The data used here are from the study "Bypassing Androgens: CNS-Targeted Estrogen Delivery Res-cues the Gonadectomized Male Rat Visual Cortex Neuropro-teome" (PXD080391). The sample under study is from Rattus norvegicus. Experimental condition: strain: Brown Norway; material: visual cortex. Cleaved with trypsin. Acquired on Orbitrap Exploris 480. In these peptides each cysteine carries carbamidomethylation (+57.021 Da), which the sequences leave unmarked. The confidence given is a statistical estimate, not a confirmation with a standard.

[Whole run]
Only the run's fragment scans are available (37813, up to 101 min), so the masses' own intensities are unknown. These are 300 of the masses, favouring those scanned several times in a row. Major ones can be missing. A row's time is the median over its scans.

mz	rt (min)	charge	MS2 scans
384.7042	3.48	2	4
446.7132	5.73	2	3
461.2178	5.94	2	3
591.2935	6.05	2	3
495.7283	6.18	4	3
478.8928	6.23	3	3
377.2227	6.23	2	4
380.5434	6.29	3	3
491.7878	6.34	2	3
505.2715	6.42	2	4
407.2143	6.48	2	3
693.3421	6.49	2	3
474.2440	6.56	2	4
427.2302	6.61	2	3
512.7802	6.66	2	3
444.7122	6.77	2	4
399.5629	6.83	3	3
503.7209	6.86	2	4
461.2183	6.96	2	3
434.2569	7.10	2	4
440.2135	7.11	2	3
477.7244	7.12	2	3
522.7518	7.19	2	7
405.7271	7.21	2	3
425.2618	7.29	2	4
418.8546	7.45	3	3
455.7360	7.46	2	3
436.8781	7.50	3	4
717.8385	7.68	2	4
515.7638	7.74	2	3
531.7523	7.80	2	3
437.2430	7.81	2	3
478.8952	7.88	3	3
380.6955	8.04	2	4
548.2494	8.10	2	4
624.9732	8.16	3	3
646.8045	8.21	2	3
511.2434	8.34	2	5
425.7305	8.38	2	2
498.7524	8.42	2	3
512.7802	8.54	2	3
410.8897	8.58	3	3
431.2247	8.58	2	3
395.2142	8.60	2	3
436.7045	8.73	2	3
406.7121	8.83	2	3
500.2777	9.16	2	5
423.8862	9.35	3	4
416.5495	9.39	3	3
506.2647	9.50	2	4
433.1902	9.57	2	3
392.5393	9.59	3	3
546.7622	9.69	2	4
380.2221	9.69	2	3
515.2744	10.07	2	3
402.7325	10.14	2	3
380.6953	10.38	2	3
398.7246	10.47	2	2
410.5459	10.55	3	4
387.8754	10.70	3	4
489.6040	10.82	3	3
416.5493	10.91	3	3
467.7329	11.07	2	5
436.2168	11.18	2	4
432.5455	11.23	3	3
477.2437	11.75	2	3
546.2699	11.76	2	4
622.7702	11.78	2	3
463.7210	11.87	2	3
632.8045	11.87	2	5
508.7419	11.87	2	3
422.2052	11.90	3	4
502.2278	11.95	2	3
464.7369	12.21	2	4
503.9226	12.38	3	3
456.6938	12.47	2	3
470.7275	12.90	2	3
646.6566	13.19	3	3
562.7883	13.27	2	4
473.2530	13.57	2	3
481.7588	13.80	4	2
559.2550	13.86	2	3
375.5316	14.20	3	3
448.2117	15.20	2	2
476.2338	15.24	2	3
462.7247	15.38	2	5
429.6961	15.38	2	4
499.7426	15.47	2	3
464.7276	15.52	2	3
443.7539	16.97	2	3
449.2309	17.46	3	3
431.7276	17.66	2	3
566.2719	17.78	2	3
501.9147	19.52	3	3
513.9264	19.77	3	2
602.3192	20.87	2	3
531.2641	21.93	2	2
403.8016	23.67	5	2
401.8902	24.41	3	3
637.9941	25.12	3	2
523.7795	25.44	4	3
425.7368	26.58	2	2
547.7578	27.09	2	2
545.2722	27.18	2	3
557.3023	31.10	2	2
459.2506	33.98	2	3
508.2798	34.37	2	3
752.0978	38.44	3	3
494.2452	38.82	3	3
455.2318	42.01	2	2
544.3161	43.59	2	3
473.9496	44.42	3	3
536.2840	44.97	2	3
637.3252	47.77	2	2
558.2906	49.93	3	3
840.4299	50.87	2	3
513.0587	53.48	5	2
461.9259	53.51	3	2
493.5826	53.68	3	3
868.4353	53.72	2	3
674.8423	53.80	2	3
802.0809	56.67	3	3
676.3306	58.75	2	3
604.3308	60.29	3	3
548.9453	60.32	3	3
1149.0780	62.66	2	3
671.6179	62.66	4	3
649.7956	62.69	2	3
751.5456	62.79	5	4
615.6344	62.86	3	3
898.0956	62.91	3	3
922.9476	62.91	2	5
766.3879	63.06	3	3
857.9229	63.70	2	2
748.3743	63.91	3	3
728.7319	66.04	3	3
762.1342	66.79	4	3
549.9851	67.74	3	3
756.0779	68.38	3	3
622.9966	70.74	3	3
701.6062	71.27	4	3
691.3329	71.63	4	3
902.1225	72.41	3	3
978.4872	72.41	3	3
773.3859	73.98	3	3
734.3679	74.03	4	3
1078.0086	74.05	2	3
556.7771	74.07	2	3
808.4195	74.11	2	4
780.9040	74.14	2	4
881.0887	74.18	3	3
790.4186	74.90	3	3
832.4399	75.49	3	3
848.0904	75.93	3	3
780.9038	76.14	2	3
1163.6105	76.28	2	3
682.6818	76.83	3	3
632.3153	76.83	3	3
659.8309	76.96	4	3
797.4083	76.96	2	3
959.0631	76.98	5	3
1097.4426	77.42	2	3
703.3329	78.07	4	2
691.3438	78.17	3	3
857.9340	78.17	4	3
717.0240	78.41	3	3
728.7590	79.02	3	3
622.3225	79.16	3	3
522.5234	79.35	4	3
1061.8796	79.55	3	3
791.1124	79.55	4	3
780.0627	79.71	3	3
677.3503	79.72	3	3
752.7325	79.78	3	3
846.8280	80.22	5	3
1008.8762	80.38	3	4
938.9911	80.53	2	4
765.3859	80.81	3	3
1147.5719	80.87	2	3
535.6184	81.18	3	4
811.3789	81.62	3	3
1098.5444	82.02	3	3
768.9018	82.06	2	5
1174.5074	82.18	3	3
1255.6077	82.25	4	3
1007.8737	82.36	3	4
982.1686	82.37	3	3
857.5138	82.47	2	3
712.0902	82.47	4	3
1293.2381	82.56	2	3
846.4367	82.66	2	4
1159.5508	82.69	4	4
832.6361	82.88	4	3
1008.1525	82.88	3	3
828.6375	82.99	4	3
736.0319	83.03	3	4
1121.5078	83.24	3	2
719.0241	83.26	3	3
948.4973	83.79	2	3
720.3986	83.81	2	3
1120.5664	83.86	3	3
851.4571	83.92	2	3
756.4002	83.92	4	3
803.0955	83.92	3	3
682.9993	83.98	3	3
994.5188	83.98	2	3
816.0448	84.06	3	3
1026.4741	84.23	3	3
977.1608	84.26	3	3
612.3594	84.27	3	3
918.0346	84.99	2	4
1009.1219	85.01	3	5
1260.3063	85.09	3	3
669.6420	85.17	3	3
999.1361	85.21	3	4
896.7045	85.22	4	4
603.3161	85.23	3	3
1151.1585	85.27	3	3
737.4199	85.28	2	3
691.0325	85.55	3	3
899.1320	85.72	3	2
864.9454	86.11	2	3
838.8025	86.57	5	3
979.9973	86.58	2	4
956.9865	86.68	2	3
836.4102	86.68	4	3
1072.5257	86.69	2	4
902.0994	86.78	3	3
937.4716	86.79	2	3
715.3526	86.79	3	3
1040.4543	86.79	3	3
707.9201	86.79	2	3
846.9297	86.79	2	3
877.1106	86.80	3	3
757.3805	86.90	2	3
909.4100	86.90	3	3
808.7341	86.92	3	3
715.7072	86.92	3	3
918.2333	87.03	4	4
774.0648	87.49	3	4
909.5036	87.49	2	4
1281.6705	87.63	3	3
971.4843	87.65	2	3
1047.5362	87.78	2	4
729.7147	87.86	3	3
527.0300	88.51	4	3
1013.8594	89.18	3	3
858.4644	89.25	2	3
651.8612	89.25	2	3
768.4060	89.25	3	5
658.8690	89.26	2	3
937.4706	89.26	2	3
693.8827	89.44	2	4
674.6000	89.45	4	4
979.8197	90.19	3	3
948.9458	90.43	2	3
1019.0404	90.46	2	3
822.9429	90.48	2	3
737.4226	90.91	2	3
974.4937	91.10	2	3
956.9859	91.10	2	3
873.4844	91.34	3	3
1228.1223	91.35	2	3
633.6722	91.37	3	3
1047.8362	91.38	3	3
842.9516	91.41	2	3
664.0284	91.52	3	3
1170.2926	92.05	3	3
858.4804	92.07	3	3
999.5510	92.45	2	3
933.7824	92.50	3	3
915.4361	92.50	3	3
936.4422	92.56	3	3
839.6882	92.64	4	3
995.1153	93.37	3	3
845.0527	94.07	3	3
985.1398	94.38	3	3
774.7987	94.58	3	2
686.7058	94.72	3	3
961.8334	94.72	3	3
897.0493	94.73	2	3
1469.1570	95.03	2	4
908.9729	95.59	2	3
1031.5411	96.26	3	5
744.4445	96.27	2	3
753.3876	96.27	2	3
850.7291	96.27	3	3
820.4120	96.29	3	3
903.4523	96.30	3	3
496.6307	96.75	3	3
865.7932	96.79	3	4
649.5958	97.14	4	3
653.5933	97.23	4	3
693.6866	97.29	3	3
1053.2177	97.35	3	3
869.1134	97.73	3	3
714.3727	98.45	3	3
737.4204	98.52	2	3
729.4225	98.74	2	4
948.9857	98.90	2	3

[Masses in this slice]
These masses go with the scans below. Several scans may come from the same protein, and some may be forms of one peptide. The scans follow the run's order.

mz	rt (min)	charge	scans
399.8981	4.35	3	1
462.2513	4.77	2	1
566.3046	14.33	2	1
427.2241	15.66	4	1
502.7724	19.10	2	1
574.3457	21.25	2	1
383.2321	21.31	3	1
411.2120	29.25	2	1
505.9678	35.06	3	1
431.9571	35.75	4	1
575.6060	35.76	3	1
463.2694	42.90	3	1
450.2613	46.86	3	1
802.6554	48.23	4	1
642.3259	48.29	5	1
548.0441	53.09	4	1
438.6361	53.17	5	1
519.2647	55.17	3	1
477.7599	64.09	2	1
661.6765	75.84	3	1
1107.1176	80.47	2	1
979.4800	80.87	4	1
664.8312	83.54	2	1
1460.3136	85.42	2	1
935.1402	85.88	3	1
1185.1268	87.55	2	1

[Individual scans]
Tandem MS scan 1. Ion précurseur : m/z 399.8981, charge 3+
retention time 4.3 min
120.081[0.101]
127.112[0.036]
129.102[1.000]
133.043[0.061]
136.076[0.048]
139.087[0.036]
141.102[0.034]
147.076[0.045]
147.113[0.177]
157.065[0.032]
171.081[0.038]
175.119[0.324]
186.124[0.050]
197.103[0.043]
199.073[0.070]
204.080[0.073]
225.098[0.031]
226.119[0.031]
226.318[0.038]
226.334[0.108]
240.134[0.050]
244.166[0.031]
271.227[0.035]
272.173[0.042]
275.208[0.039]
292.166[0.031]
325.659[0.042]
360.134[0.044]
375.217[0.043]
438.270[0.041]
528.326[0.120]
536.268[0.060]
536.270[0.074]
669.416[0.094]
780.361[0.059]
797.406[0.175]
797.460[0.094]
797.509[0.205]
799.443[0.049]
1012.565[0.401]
Peak assignments: 175.119 y1, 528.326 y4, 799.443 y7, 1012.565 y9, 186.124 b2, 292.166 b6^2, 226.119 b3-NH3
Proposed sequence: GKGRPSSPQKR
How sure: high, 99%

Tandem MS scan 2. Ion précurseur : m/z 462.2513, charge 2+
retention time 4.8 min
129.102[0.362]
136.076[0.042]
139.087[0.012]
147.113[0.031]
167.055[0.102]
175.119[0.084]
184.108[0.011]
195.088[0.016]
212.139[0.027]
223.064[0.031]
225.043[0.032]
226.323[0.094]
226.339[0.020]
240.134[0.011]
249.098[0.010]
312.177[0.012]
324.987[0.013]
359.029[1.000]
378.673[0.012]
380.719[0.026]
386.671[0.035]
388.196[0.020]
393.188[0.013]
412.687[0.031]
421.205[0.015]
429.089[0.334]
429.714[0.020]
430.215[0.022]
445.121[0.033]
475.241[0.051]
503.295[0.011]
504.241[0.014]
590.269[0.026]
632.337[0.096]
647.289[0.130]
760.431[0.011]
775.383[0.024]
Peak assignments: 147.113 y1, 503.295 y4, 632.337 y5, 760.431 y6, 380.719 y6^2, 421.205 b3, 129.102 y1-H2O, 136.076 imm(Y)
Proposed sequence: YKEEARK
How sure: fairly high, 90%
Probably co-isolated: M(+15.99)KGDYHR (2+), giving 175.119 y1, 312.177 y2, 475.241 y3, 590.269 y4, 647.289 y5, 775.383 y6

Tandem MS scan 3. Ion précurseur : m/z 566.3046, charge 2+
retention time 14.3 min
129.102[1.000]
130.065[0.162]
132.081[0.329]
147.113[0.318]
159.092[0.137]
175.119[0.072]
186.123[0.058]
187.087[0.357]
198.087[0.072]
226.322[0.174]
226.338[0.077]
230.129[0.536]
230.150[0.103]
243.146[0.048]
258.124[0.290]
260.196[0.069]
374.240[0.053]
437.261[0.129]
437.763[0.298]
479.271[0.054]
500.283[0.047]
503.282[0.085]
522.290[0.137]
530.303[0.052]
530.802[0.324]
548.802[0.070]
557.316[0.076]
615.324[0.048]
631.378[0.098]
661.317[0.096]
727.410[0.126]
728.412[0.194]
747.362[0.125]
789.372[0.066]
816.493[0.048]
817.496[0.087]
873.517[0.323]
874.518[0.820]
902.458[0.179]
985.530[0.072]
Peak assignments: 147.113 y1, 661.317 y6, 789.372 y7, 902.458 y8, 230.150 b2, 129.102 y1-H2O
Proposed sequence: TKLQAAENEK
How sure: fairly high, 90%
Probably co-isolated: AWGGKKENLK (2+), giving 258.124 b2, 260.196 y2, 374.240 y3, 503.282 y4, 631.378 y5, 816.493 y7, 873.517 y8

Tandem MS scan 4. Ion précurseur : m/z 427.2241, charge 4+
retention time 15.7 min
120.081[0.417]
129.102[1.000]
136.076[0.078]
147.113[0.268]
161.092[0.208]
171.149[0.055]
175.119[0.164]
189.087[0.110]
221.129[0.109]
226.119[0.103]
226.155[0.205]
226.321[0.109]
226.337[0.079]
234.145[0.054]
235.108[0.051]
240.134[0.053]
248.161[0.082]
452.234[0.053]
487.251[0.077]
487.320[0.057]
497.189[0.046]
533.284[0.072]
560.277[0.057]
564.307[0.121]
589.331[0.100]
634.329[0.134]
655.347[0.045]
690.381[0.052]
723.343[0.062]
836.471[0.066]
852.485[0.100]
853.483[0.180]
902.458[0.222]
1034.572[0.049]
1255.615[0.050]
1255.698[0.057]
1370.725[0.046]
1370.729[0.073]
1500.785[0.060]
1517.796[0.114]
Peak assignments: 147.113 y1, 248.161 y2, 690.381 y6, 902.458 y8, 564.307 y10^2, 1255.698 y11, 1370.729 y12, 1517.796 y13, 189.087 b2, 129.102 y1-H2O, 161.092 a2, 487.251 internal-EQKT, 120.081 imm(F)
Proposed sequence: STFDKPKPDGEQKTK
How sure: high, 99%

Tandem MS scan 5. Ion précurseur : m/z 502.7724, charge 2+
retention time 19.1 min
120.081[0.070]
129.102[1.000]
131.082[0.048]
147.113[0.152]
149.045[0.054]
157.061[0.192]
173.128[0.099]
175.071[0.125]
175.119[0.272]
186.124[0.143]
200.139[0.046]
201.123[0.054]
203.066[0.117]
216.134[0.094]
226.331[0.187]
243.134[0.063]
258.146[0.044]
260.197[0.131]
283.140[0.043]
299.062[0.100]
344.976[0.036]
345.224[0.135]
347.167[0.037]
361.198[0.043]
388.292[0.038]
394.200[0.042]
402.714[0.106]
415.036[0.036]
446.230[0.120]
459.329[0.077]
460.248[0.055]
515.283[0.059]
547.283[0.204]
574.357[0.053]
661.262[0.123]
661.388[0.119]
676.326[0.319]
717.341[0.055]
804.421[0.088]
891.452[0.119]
Peak assignments: 175.119 y1, 347.167 y3, 460.248 y4, 547.283 y5, 676.326 y6, 804.421 y7, 402.714 y7^2, 891.452 y8, 446.230 y8^2, 201.123 b2, 394.200 y7-NH3^2, 173.128 a2, 258.146 internal-SLG
Proposed sequence: ISKESLGDR
How sure: high, 99%

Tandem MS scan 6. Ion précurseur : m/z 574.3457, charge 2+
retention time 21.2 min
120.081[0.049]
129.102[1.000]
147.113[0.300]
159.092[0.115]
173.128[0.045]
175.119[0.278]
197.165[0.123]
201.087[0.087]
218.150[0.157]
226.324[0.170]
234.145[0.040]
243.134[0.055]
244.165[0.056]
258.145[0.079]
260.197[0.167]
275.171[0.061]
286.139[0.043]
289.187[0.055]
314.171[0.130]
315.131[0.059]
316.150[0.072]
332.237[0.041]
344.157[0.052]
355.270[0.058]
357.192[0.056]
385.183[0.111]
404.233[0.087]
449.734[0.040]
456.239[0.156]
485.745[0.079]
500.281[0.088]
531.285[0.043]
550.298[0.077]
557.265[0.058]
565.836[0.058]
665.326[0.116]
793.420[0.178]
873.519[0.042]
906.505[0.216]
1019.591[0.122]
Peak assignments: 147.113 y1, 275.171 y2, 550.298 y4, 665.326 y5, 793.420 y6, 906.505 y7, 1019.591 y8, 355.270 b3, 873.519 b7, 129.102 y1-H2O, 258.145 y2-NH3, 565.836 prec-NH3^2, 120.081 imm(F)
Proposed sequence: KLIKDFQQK
How sure: high, 99%

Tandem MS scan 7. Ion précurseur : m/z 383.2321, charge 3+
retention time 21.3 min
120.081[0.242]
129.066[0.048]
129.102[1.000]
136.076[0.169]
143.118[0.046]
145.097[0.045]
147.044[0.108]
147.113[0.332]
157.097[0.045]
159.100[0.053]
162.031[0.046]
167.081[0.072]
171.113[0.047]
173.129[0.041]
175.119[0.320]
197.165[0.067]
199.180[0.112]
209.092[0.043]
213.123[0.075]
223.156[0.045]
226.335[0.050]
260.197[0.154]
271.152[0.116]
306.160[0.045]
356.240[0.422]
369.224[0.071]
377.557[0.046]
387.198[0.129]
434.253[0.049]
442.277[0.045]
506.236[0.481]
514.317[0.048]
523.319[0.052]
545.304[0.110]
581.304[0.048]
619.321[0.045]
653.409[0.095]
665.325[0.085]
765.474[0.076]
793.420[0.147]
The same neutral mass as scan 6, in a different charge state and at about the same time. Shared peaks include that scan's y1, y5 and y6.
Peak assignments: 147.113 y1, 665.325 y5, 793.420 y6, 129.102 y1-H2O, 377.557 prec-NH3^3, 120.081 imm(F)
Proposed sequence: KLIKDFQQK
How sure: fairly high, 90%

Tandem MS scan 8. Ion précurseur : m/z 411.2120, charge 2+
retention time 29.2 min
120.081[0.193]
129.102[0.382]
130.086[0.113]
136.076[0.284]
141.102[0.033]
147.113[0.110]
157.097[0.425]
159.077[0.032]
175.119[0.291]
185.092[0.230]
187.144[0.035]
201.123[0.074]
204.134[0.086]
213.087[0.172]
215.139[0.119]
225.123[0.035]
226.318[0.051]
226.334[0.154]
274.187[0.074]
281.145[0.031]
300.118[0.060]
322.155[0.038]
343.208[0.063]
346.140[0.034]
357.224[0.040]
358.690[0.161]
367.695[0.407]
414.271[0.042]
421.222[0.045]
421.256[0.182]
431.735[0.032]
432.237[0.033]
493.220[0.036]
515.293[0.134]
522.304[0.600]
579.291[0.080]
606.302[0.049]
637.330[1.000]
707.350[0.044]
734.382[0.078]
Peak assignments: 175.119 y1, 274.187 y2, 421.256 y3, 522.304 y4, 637.330 y5, 734.382 y6, 367.695 y6^2, 185.092 b2, 300.118 b3, 358.690 y6-H2O^2, 157.097 a2, 213.087 internal-PD, 120.081 imm(F)
Proposed sequence: SPDTFVR
How sure: high, 99%

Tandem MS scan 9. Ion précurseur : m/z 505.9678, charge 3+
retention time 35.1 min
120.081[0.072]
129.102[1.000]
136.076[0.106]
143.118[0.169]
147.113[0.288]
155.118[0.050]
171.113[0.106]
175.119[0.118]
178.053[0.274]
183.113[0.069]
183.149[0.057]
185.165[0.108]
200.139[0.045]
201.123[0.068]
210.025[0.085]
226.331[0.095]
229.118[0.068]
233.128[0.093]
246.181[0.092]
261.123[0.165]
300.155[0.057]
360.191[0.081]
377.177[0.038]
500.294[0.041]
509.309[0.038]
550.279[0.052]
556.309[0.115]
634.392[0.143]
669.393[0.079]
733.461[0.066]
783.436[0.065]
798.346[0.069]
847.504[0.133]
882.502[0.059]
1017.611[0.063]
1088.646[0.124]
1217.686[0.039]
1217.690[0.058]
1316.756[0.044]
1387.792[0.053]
Peak assignments: 147.113 y1, 246.181 y2, 634.392 y5, 733.461 y6, 847.504 y7, 1017.611 y9, 509.309 y9^2, 1088.646 y10, 1217.690 y11, 1316.756 y12, 1387.792 y13, 200.139 b2, 556.309 b6, 669.393 b7, 783.436 b8, 882.502 b9, 129.102 y1-H2O, 183.113 b2-NH3, 500.294 prec-NH3^3, 300.155 internal-AVE, 360.191 internal-PYV, 136.076 imm(Y)
Proposed sequence: KAVEAGLNVKPYVK
How sure: high, 99%

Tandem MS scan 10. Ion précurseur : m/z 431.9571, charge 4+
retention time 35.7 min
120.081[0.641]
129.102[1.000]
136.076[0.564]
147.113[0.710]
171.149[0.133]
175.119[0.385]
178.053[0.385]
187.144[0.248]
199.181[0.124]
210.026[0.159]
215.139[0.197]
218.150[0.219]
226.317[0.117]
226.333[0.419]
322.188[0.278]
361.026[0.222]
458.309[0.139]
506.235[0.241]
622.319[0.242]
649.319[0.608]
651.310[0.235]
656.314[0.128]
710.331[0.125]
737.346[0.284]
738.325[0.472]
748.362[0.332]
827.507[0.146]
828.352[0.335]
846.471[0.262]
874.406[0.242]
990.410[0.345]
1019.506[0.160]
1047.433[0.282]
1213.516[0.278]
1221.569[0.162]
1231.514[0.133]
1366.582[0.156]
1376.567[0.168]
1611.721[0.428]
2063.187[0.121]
Peak assignments: 147.113 y1, 218.150 y2, 622.319 y6, 737.346 y7, 874.406 y8, 1611.721 y14, 129.102 y1-H2O, 506.235 internal-SRFD, 120.081 imm(F), 136.076 imm(Y)
Proposed sequence: ISRFDTMHDGPSYAK
How sure: fairly high, 90%

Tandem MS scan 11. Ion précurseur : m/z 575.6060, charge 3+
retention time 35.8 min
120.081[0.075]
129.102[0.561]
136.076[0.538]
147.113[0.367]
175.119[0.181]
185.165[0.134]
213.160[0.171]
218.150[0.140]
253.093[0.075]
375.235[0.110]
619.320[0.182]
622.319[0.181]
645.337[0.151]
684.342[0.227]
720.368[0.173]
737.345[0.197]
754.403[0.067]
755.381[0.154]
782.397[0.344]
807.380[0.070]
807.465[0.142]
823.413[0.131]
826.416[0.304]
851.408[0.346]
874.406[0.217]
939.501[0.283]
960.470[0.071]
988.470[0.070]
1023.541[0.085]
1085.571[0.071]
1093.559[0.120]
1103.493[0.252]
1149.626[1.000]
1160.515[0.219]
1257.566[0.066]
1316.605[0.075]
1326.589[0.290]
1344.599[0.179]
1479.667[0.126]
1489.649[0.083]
The same neutral mass as scan 10, at another charge and at about the same time. The peaks in common include scan 10's y1, y2, y6, y7 and y8.
Peak assignments: 147.113 y1, 218.150 y2, 622.319 y6, 737.345 y7, 874.406 y8, 619.320 b5, 720.368 b6, 851.408 b7, 988.470 b8, 1103.493 b9, 1160.515 b10, 1257.566 b11, 1344.599 b12, 129.102 y1-H2O, 1326.589 b12-H2O, 1489.649 b13-H2O, 823.413 a7, 960.470 a8, 1316.605 a12, 253.093 internal-HD, 120.081 imm(F), 136.076 imm(Y)
Proposed sequence: ISRFDTMHDGPSYAK
How sure: high, 99%

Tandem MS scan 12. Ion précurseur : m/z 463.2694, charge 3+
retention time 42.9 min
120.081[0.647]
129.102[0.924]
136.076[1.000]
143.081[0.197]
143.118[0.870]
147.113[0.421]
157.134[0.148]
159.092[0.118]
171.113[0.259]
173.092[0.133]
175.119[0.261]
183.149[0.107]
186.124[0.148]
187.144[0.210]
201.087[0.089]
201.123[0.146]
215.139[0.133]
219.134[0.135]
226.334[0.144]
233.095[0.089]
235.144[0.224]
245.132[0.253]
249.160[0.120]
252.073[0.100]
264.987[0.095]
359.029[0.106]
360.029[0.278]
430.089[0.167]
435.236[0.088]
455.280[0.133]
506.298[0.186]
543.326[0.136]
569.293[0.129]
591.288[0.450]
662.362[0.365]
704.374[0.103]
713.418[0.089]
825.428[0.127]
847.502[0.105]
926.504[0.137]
Against scan 9, this peptide measures about 128.10 Da lighter. The peaks in common include that scan's y1 and y7. Shifted by that mass: scan 9's y5 to 506.298 (y4 here).
Peak assignments: 147.113 y1, 506.298 y4, 847.502 y7, 171.113 b2, 129.102 y1-H2O, 143.118 a2, 136.076 imm(Y)
Proposed sequence: AVEAGLNVKPYVK
How sure: fairly high, 90%

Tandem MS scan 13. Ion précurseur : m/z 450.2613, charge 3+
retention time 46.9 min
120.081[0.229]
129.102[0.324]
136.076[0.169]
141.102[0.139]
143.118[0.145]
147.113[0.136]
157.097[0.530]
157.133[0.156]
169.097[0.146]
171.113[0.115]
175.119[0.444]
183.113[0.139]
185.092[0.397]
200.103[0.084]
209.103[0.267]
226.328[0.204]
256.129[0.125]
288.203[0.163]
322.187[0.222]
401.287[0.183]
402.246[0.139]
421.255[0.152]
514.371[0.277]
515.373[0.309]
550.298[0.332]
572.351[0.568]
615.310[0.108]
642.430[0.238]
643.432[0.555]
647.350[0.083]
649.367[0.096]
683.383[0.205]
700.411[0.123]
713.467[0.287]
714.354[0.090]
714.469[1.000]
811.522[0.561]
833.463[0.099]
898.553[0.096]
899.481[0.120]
Peak assignments: 175.119 y1, 402.246 y3, 572.351 y5, 700.411 y6, 209.103 b2, 322.187 b3, 421.255 b4, 550.298 b5, 649.367 b6, 683.383 y6-NH3
Proposed sequence: AHLVEVQGLQVR
How sure: high, 99%
Probably co-isolated: SPAQILLR (2+), giving 185.092 b2, 256.129 b3, 288.203 y2, 401.287 y3, 514.371 y4, 642.430 y5, 713.467 y6

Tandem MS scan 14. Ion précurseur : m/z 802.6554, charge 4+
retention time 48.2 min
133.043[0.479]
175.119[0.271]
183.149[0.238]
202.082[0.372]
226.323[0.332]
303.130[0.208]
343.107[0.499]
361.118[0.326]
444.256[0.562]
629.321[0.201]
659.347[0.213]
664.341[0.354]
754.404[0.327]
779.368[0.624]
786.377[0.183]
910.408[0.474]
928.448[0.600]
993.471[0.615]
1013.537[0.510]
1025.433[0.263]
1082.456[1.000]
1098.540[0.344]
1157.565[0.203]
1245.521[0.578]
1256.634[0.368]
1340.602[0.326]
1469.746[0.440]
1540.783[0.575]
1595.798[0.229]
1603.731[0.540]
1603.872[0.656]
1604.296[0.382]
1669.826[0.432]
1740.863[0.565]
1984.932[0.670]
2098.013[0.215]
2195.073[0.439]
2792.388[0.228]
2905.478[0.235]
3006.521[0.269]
Peak assignments: 175.119 y1, 1157.565 y10, 1256.634 y11, 1469.746 y13, 1540.783 y14, 1669.826 y15, 1740.863 y16, 928.448 y17^2, 1984.932 y18, 2098.013 y19, 2792.388 y25, 2905.478 y26, 3006.521 y27, 202.082 b2, 303.130 b3, 659.347 b6, 1013.537 b9, 1604.296 prec^2
Proposed sequence: SNTLSRPKEPLEDAEANVVGSEAEQPQRR
How sure: high, 99%
Probably co-isolated: EACYGDM(+15.99)DGYPGVR (2+), giving 361.118 b3, 910.408 y8, 1025.433 y9, 1082.456 y10, 1245.521 y11

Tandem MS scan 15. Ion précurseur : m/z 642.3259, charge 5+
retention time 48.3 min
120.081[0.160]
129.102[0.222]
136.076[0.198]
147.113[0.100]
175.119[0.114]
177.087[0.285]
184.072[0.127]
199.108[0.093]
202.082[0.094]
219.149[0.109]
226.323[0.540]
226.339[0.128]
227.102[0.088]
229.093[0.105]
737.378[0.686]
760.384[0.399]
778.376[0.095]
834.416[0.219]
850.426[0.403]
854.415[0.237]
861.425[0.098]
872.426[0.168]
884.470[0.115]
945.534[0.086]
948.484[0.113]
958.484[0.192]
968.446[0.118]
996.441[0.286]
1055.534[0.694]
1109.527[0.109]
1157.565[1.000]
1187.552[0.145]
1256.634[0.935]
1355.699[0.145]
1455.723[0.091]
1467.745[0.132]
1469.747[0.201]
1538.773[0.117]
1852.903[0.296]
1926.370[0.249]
Same neutral mass as scan 14, in a different charge state and at about the same time. Shared peaks include that scan's b2, y1, y10, y11 and y13.
Peak assignments: 175.119 y1, 884.470 y7, 1157.565 y10, 1256.634 y11, 1355.699 y12, 1469.747 y13, 850.426 y23^3, 202.082 b2, 1467.745 b13, 1538.773 b14, 834.416 b15^2, 1852.903 b17, 184.072 b2-H2O, 861.425 b16-NH3^2, 199.108 internal-EP-CO, 227.102 internal-EP
Proposed sequence: SNTLSRPKEPLEDAEANVVGSEAEQPQRR
How sure: fairly high, 90%

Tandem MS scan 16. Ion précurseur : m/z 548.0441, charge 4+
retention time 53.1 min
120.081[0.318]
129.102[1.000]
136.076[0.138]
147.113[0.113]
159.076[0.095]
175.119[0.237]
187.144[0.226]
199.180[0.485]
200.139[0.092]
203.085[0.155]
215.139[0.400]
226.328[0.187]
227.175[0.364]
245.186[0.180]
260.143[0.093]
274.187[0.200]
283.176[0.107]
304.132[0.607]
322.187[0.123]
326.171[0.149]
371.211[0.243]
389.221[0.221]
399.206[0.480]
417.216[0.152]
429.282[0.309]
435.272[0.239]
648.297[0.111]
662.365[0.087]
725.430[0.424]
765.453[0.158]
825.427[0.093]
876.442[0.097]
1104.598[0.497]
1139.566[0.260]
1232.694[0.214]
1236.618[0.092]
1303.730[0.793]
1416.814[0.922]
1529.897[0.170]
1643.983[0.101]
Peak assignments: 147.113 y1, 429.282 y4, 725.430 y7, 260.143 b2, 1139.566 b10, 1236.618 b11, 129.102 y1-H2O, 120.081 imm(F)
Proposed sequence: MKNPFAHLAEPLDPAQPGKK
How sure: fairly high, 90%
Probably co-isolated: ILIAKPIMFRGEVR (3+), giving 175.119 y1, 227.175 b2, 274.187 y2, 1104.598 y9, 1232.694 y10, 1303.730 y11, 1416.814 y12, 1529.897 y13

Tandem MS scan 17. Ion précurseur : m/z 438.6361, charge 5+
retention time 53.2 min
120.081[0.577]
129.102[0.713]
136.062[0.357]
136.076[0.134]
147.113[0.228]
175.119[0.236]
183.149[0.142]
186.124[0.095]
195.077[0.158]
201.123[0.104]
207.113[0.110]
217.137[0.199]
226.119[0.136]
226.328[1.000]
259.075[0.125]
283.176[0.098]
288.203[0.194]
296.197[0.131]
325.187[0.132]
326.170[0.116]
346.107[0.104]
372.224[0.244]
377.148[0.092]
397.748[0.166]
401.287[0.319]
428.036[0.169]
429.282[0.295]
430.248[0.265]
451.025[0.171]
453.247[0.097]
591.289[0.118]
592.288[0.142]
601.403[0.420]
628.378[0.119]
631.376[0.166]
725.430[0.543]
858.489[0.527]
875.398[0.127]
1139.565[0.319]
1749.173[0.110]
Same neutral mass as scan 16, in a different charge state and at about the same time. Recurring here: scan 16's b10, y1, y4 and y7.
Peak assignments: 147.113 y1, 429.282 y4, 628.378 y6, 725.430 y7, 1139.565 b10, 129.102 y1-H2O, 283.176 internal-PGK, 326.170 internal-PLD, 120.081 imm(F)
Proposed sequence: MKNPFAHLAEPLDPAQPGKK
How sure: fairly high, 90%

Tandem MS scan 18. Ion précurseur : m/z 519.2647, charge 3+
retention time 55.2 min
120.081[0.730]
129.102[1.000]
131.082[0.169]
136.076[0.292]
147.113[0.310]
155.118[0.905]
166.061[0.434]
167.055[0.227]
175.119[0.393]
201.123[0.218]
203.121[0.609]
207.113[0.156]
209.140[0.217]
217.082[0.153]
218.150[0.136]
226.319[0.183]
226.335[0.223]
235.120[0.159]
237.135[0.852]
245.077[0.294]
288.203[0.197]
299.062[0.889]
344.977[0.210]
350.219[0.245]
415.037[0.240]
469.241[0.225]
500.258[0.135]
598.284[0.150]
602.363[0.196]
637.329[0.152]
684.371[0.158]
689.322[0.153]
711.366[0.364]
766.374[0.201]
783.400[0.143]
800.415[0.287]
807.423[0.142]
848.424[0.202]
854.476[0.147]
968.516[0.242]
Peak assignments: 147.113 y1, 218.150 y2, 684.371 y6, 854.476 y8, 968.516 y9, 129.102 y1-H2O, 201.123 y2-NH3, 203.121 a2
Proposed sequence: VMDELNGLHSELAK
How sure: fairly high, 90%

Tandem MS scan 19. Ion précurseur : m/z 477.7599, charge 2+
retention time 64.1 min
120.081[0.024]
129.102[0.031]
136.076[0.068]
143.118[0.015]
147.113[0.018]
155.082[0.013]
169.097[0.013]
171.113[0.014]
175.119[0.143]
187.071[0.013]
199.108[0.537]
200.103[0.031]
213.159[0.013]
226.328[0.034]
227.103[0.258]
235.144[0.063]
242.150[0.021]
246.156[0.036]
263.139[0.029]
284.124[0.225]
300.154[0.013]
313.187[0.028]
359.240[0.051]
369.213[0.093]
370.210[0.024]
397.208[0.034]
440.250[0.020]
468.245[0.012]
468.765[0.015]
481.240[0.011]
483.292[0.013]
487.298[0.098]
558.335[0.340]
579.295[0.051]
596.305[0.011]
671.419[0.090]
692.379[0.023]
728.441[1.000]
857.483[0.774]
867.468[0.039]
Peak assignments: 147.113 y1, 579.295 y5, 692.379 y6, 263.139 b2, 129.102 y1-H2O, 235.144 a2, 120.081 imm(F), 136.076 imm(Y)
Proposed sequence: YVIPGMFK
How sure: fairly high, 90%

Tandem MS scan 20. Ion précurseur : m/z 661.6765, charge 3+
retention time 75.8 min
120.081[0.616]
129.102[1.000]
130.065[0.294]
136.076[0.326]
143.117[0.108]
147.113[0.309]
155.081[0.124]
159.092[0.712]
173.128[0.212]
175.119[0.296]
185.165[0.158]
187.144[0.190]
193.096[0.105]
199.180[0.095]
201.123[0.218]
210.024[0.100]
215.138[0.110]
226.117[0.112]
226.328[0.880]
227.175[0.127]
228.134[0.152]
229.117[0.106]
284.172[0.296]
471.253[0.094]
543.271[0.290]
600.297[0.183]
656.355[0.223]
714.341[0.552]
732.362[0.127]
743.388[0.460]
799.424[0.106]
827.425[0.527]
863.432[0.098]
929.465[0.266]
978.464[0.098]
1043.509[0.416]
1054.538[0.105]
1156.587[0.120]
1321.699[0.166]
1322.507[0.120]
Peak assignments: 147.113 y1, 284.172 y2, 543.271 y4, 656.355 y5, 743.388 y6, 929.465 y7, 1043.509 y8, 1156.587 y9, 471.253 b4, 600.297 b5, 714.341 b6, 827.425 b7, 129.102 y1-H2O, 226.117 b2-NH3, 173.128 internal-SI-CO, 199.180 internal-IL-CO, 201.123 internal-SI, 227.175 internal-IL, 228.134 internal-NI, 229.117 internal-DI, 159.092 imm(W)
Proposed sequence: KNDIENILNWSIMQHK
How sure: high, 99%

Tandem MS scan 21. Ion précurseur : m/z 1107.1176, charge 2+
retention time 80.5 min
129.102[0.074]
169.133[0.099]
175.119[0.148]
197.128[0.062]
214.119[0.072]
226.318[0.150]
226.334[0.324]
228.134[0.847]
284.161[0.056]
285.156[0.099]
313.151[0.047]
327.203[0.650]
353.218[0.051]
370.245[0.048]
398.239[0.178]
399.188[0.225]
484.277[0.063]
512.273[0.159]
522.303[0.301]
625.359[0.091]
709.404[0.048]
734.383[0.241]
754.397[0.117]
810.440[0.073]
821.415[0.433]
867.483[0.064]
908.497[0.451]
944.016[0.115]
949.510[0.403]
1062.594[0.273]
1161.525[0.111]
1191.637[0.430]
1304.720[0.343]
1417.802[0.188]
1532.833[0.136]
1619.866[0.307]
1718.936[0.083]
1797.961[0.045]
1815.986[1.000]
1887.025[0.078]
Against scan 8, the neutral mass is about 1391.81 Da heavier. The peaks in common include scan 8's y1, y4 and y6.
Peak assignments: 175.119 y1, 522.303 y4, 734.383 y6, 821.415 y7, 949.510 y8, 1062.594 y9, 1191.637 y10, 1304.720 y11, 1417.802 y12, 709.404 y12^2, 1532.833 y13, 1619.866 y14, 810.440 y14^2, 1718.936 y15, 1815.986 y16, 908.497 y16^2, 1887.025 y17, 944.016 y17^2, 228.134 b2, 327.203 b3, 398.239 b4, 1797.961 y16-H2O, 370.245 a4, 169.133 internal-PV-CO, 197.128 internal-PV, 214.119 internal-NV, 284.161 internal-PVS, 285.156 internal-NVA, 399.188 internal-PVSD, 512.273 internal-PVSDI, 625.359 internal-PVSDII
Proposed sequence: LNVAPVSDIIEIKSPDTFVR
How sure: high, 99%

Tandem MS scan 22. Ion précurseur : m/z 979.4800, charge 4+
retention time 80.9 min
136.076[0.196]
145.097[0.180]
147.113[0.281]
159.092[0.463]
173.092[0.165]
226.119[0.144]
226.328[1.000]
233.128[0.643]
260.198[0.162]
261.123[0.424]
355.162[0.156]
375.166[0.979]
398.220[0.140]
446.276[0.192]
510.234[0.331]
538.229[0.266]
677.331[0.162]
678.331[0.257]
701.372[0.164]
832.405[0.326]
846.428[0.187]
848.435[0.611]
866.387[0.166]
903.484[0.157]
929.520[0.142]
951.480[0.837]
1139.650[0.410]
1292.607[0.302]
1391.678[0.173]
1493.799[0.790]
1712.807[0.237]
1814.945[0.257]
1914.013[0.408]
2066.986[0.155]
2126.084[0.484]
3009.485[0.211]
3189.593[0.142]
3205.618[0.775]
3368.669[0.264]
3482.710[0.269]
Peak assignments: 147.113 y1, 260.198 y2, 446.276 y3, 929.520 y8, 1139.650 y10, 1493.799 y13, 1814.945 y16, 1914.013 y17, 2126.084 y19, 3009.485 y27, 3205.618 y29, 3368.669 y30, 3482.710 y31, 173.092 b2, 145.097 a2, 226.119 internal-PQ, 233.128 internal-PY-CO, 261.123 internal-PY, 355.162 internal-PQE, 375.166 internal-PYN, 538.229 internal-PYNY, 136.076 imm(Y), 159.092 imm(W)
Proposed sequence: ATPYNYPVPVRDNGNMPDVPSHPQEPLGPSLEWLK
How sure: low, 45%
Not ruled out: ATPYNYPVPVRDNGNMPDVPSHPQEPLGPSLEWIK [low, 45%]

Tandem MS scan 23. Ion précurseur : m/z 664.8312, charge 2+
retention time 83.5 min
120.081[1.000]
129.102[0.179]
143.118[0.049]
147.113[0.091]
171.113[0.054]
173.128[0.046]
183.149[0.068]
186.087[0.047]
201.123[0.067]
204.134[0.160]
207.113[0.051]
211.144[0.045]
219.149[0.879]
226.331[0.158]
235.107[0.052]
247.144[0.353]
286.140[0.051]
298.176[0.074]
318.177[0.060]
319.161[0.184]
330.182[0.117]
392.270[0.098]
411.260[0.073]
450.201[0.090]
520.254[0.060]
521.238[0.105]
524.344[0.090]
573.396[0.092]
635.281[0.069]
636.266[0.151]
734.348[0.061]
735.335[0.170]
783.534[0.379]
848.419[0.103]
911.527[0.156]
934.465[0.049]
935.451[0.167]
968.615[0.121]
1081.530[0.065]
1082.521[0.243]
Peak assignments: 147.113 y1, 204.134 y2, 520.254 y5, 735.335 y7, 848.419 y8, 129.102 y1-H2O
Proposed sequence: TLEHLQSGQMGK
How sure: fairly high, 90%

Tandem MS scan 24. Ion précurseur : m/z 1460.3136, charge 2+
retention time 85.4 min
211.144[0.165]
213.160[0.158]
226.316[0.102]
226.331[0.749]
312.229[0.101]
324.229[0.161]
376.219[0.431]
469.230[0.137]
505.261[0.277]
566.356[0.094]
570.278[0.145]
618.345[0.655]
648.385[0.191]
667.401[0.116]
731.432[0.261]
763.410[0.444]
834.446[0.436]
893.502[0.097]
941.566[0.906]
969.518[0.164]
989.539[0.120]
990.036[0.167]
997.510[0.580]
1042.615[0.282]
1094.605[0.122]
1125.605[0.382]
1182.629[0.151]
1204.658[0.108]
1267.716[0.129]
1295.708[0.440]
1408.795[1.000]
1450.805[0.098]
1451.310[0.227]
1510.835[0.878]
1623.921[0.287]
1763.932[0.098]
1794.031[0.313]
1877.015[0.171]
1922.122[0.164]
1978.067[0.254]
Peak assignments: 376.219 y3, 505.261 y4, 618.345 y5, 731.432 y6, 941.566 y8, 1042.615 y9, 1510.835 y13, 1623.921 y14, 1794.031 y16, 1922.122 y17, 1204.658 y21^2, 213.160 b2, 312.229 b3, 648.385 b6, 763.410 b7, 834.446 b8, 997.510 b9, 1125.605 b10, 1182.629 b11, 1295.708 b12, 1408.795 b13, 1763.932 b16, 1877.015 b17, 1978.067 b18, 989.539 b18^2, 1094.605 b20^2, 1267.716 y11-NH3, 969.518 a9, 1450.805 prec-H2O^2, 1451.310 prec-NH3^2, 211.144 internal-LP, 324.229 internal-LLP, 469.230 internal-LPEE, 566.356 internal-PLILE, 570.278 internal-PEELT, 667.401 internal-PLILET, 990.036 b18^2 isotope
Proposed sequence: VLVAQHDAYKGLLPEELTPLILETQK picked at isotope +1
How sure: high, 99%

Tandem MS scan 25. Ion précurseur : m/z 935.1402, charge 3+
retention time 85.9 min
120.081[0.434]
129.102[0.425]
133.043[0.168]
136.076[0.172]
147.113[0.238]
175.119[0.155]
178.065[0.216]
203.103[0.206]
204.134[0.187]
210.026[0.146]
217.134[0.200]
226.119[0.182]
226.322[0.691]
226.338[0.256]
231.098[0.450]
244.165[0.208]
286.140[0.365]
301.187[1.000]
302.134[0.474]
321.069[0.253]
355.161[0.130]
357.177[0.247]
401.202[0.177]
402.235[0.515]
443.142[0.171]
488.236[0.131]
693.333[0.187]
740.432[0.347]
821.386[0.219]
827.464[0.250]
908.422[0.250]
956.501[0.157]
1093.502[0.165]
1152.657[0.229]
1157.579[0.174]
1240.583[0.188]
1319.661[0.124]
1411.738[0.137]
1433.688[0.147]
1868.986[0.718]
Peak assignments: 147.113 y1, 204.134 y2, 301.187 y3, 402.235 y4, 740.432 y8, 827.464 y9, 956.501 y10, 1157.579 y12, 1433.688 y14, 231.098 b2, 302.134 b3, 401.202 b4, 488.236 b5, 129.102 y1-H2O, 203.103 a2, 226.119 internal-PGA, 286.140 internal-SPT, 120.081 imm(F)
Proposed sequence: TEAVSPTVSQLSAVFENSESPGAITPGK
How sure: fairly high, 90%

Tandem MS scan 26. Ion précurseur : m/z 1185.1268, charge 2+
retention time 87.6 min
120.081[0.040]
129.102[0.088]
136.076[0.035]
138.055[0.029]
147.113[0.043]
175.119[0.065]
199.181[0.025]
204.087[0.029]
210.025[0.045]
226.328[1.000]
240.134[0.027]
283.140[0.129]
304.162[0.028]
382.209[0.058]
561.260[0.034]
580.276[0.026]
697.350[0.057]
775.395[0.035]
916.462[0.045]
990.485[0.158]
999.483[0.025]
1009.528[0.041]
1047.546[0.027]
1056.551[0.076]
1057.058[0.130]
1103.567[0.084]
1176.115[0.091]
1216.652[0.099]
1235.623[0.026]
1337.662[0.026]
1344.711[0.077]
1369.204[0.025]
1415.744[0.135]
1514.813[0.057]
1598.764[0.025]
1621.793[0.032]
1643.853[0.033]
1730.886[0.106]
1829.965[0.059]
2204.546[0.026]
Peak assignments: 175.119 y1, 304.162 y2, 561.260 y4, 775.395 y6, 990.485 y8, 1103.567 y9, 1216.652 y10, 1344.711 y11, 1415.744 y12, 1514.813 y13, 1643.853 y14, 1730.886 y15, 1829.965 y16, 1056.551 y19^2, 1047.546 y19-H2O^2, 240.134 b2-H2O, 1176.115 prec-H2O^2, 283.140 internal-PGQ, 382.209 internal-PGQV, 1057.058 y19^2 isotope
Proposed sequence: EKPGQVSEVAQLISQTLEQER
How sure: fairly high, 90%

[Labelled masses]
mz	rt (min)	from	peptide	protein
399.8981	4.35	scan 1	GKGRPSSPQKR	Ppp1r9a
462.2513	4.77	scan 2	YKEEARK	Hnrnpul2
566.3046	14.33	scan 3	TKLQAAENEK	Ppp1r9a
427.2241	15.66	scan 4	STFDKPKPDGEQKTK	Ppp1r9a
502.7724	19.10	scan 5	ISKESLGDR	Hnrnpul2
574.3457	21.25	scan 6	KLIKDFQQK	Ppp1r9a
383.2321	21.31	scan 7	KLIKDFQQK	Ppp1r9a
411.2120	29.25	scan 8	SPDTFVR	Etfa
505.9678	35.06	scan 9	KAVEAGLNVKPYVK	Aco1
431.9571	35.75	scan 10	ISRFDTMHDGPSYAK	Ppp1r9a
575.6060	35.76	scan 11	ISRFDTMHDGPSYAK	Ppp1r9a
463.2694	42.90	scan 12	AVEAGLNVKPYVK	Aco1
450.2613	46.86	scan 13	AHLVEVQGLQVR	Ppp1r9a
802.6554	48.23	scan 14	SNTLSRPKEPLEDAEANVVGSEAEQPQRR	Ppp1r9a
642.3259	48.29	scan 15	SNTLSRPKEPLEDAEANVVGSEAEQPQRR	Ppp1r9a
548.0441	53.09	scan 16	MKNPFAHLAEPLDPAQPGKK	Aco1
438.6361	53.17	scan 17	MKNPFAHLAEPLDPAQPGKK	Aco1
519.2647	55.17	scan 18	VMDELNGLHSELAK	Appl2
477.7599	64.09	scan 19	YVIPGMFK	Aco1
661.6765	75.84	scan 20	KNDIENILNWSIMQHK	Aco1
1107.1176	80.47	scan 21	LNVAPVSDIIEIKSPDTFVR	Etfa
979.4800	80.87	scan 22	ATPYNYPVPVRDNGNMPDVPSHPQEPLGPSLEWLK (I or L uncertain)	Ndufa3
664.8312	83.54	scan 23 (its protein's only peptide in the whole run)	TLEHLQSGQMGK	Ccdc163 (rests on one peptide)
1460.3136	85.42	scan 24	VLVAQHDAYKGLLPEELTPLILETQK picked at isotope +1	Etfa
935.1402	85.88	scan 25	TEAVSPTVSQLSAVFENSESPGAITPGK	Ppp1r9a
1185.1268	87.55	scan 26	EKPGQVSEVAQLISQTLEQER	Ppp1r9a

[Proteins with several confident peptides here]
- Scans 1, 3, 4, 6, 7, 10, 11, 13, 14, 15, 25 and 26: 9 peptides of Neurabin-1 (Ppp1r9a, O35867). These scans cover residues 32-46, 89-99, 124-138, 195-222, 334-362, 592-612, 700-709, 770-778 and 799-810 of its 1095 residues.
- Scans 2 and 5: 2 peptides of Heterogeneous nuclear ribonucleoprotein U-like 2 (Hnrnpul2, D4ABT8). These scans cover residues 378-386 and 614-620 of its 736 residues.
- Scans 8, 21 and 24: 3 peptides of Electron transfer flavoprotein subunit alpha, mitochondrial (Etfa, P13803). These scans cover residues 76-101 and 127-146 of its 333 residues.
- Scans 9, 12, 16, 17, 19 and 20: 5 peptides of Cytoplasmic aconitate hydratase (Aco1, Q63270). These scans cover residues 1-20, 57-72, 455-468 and 603-610 of its 889 residues.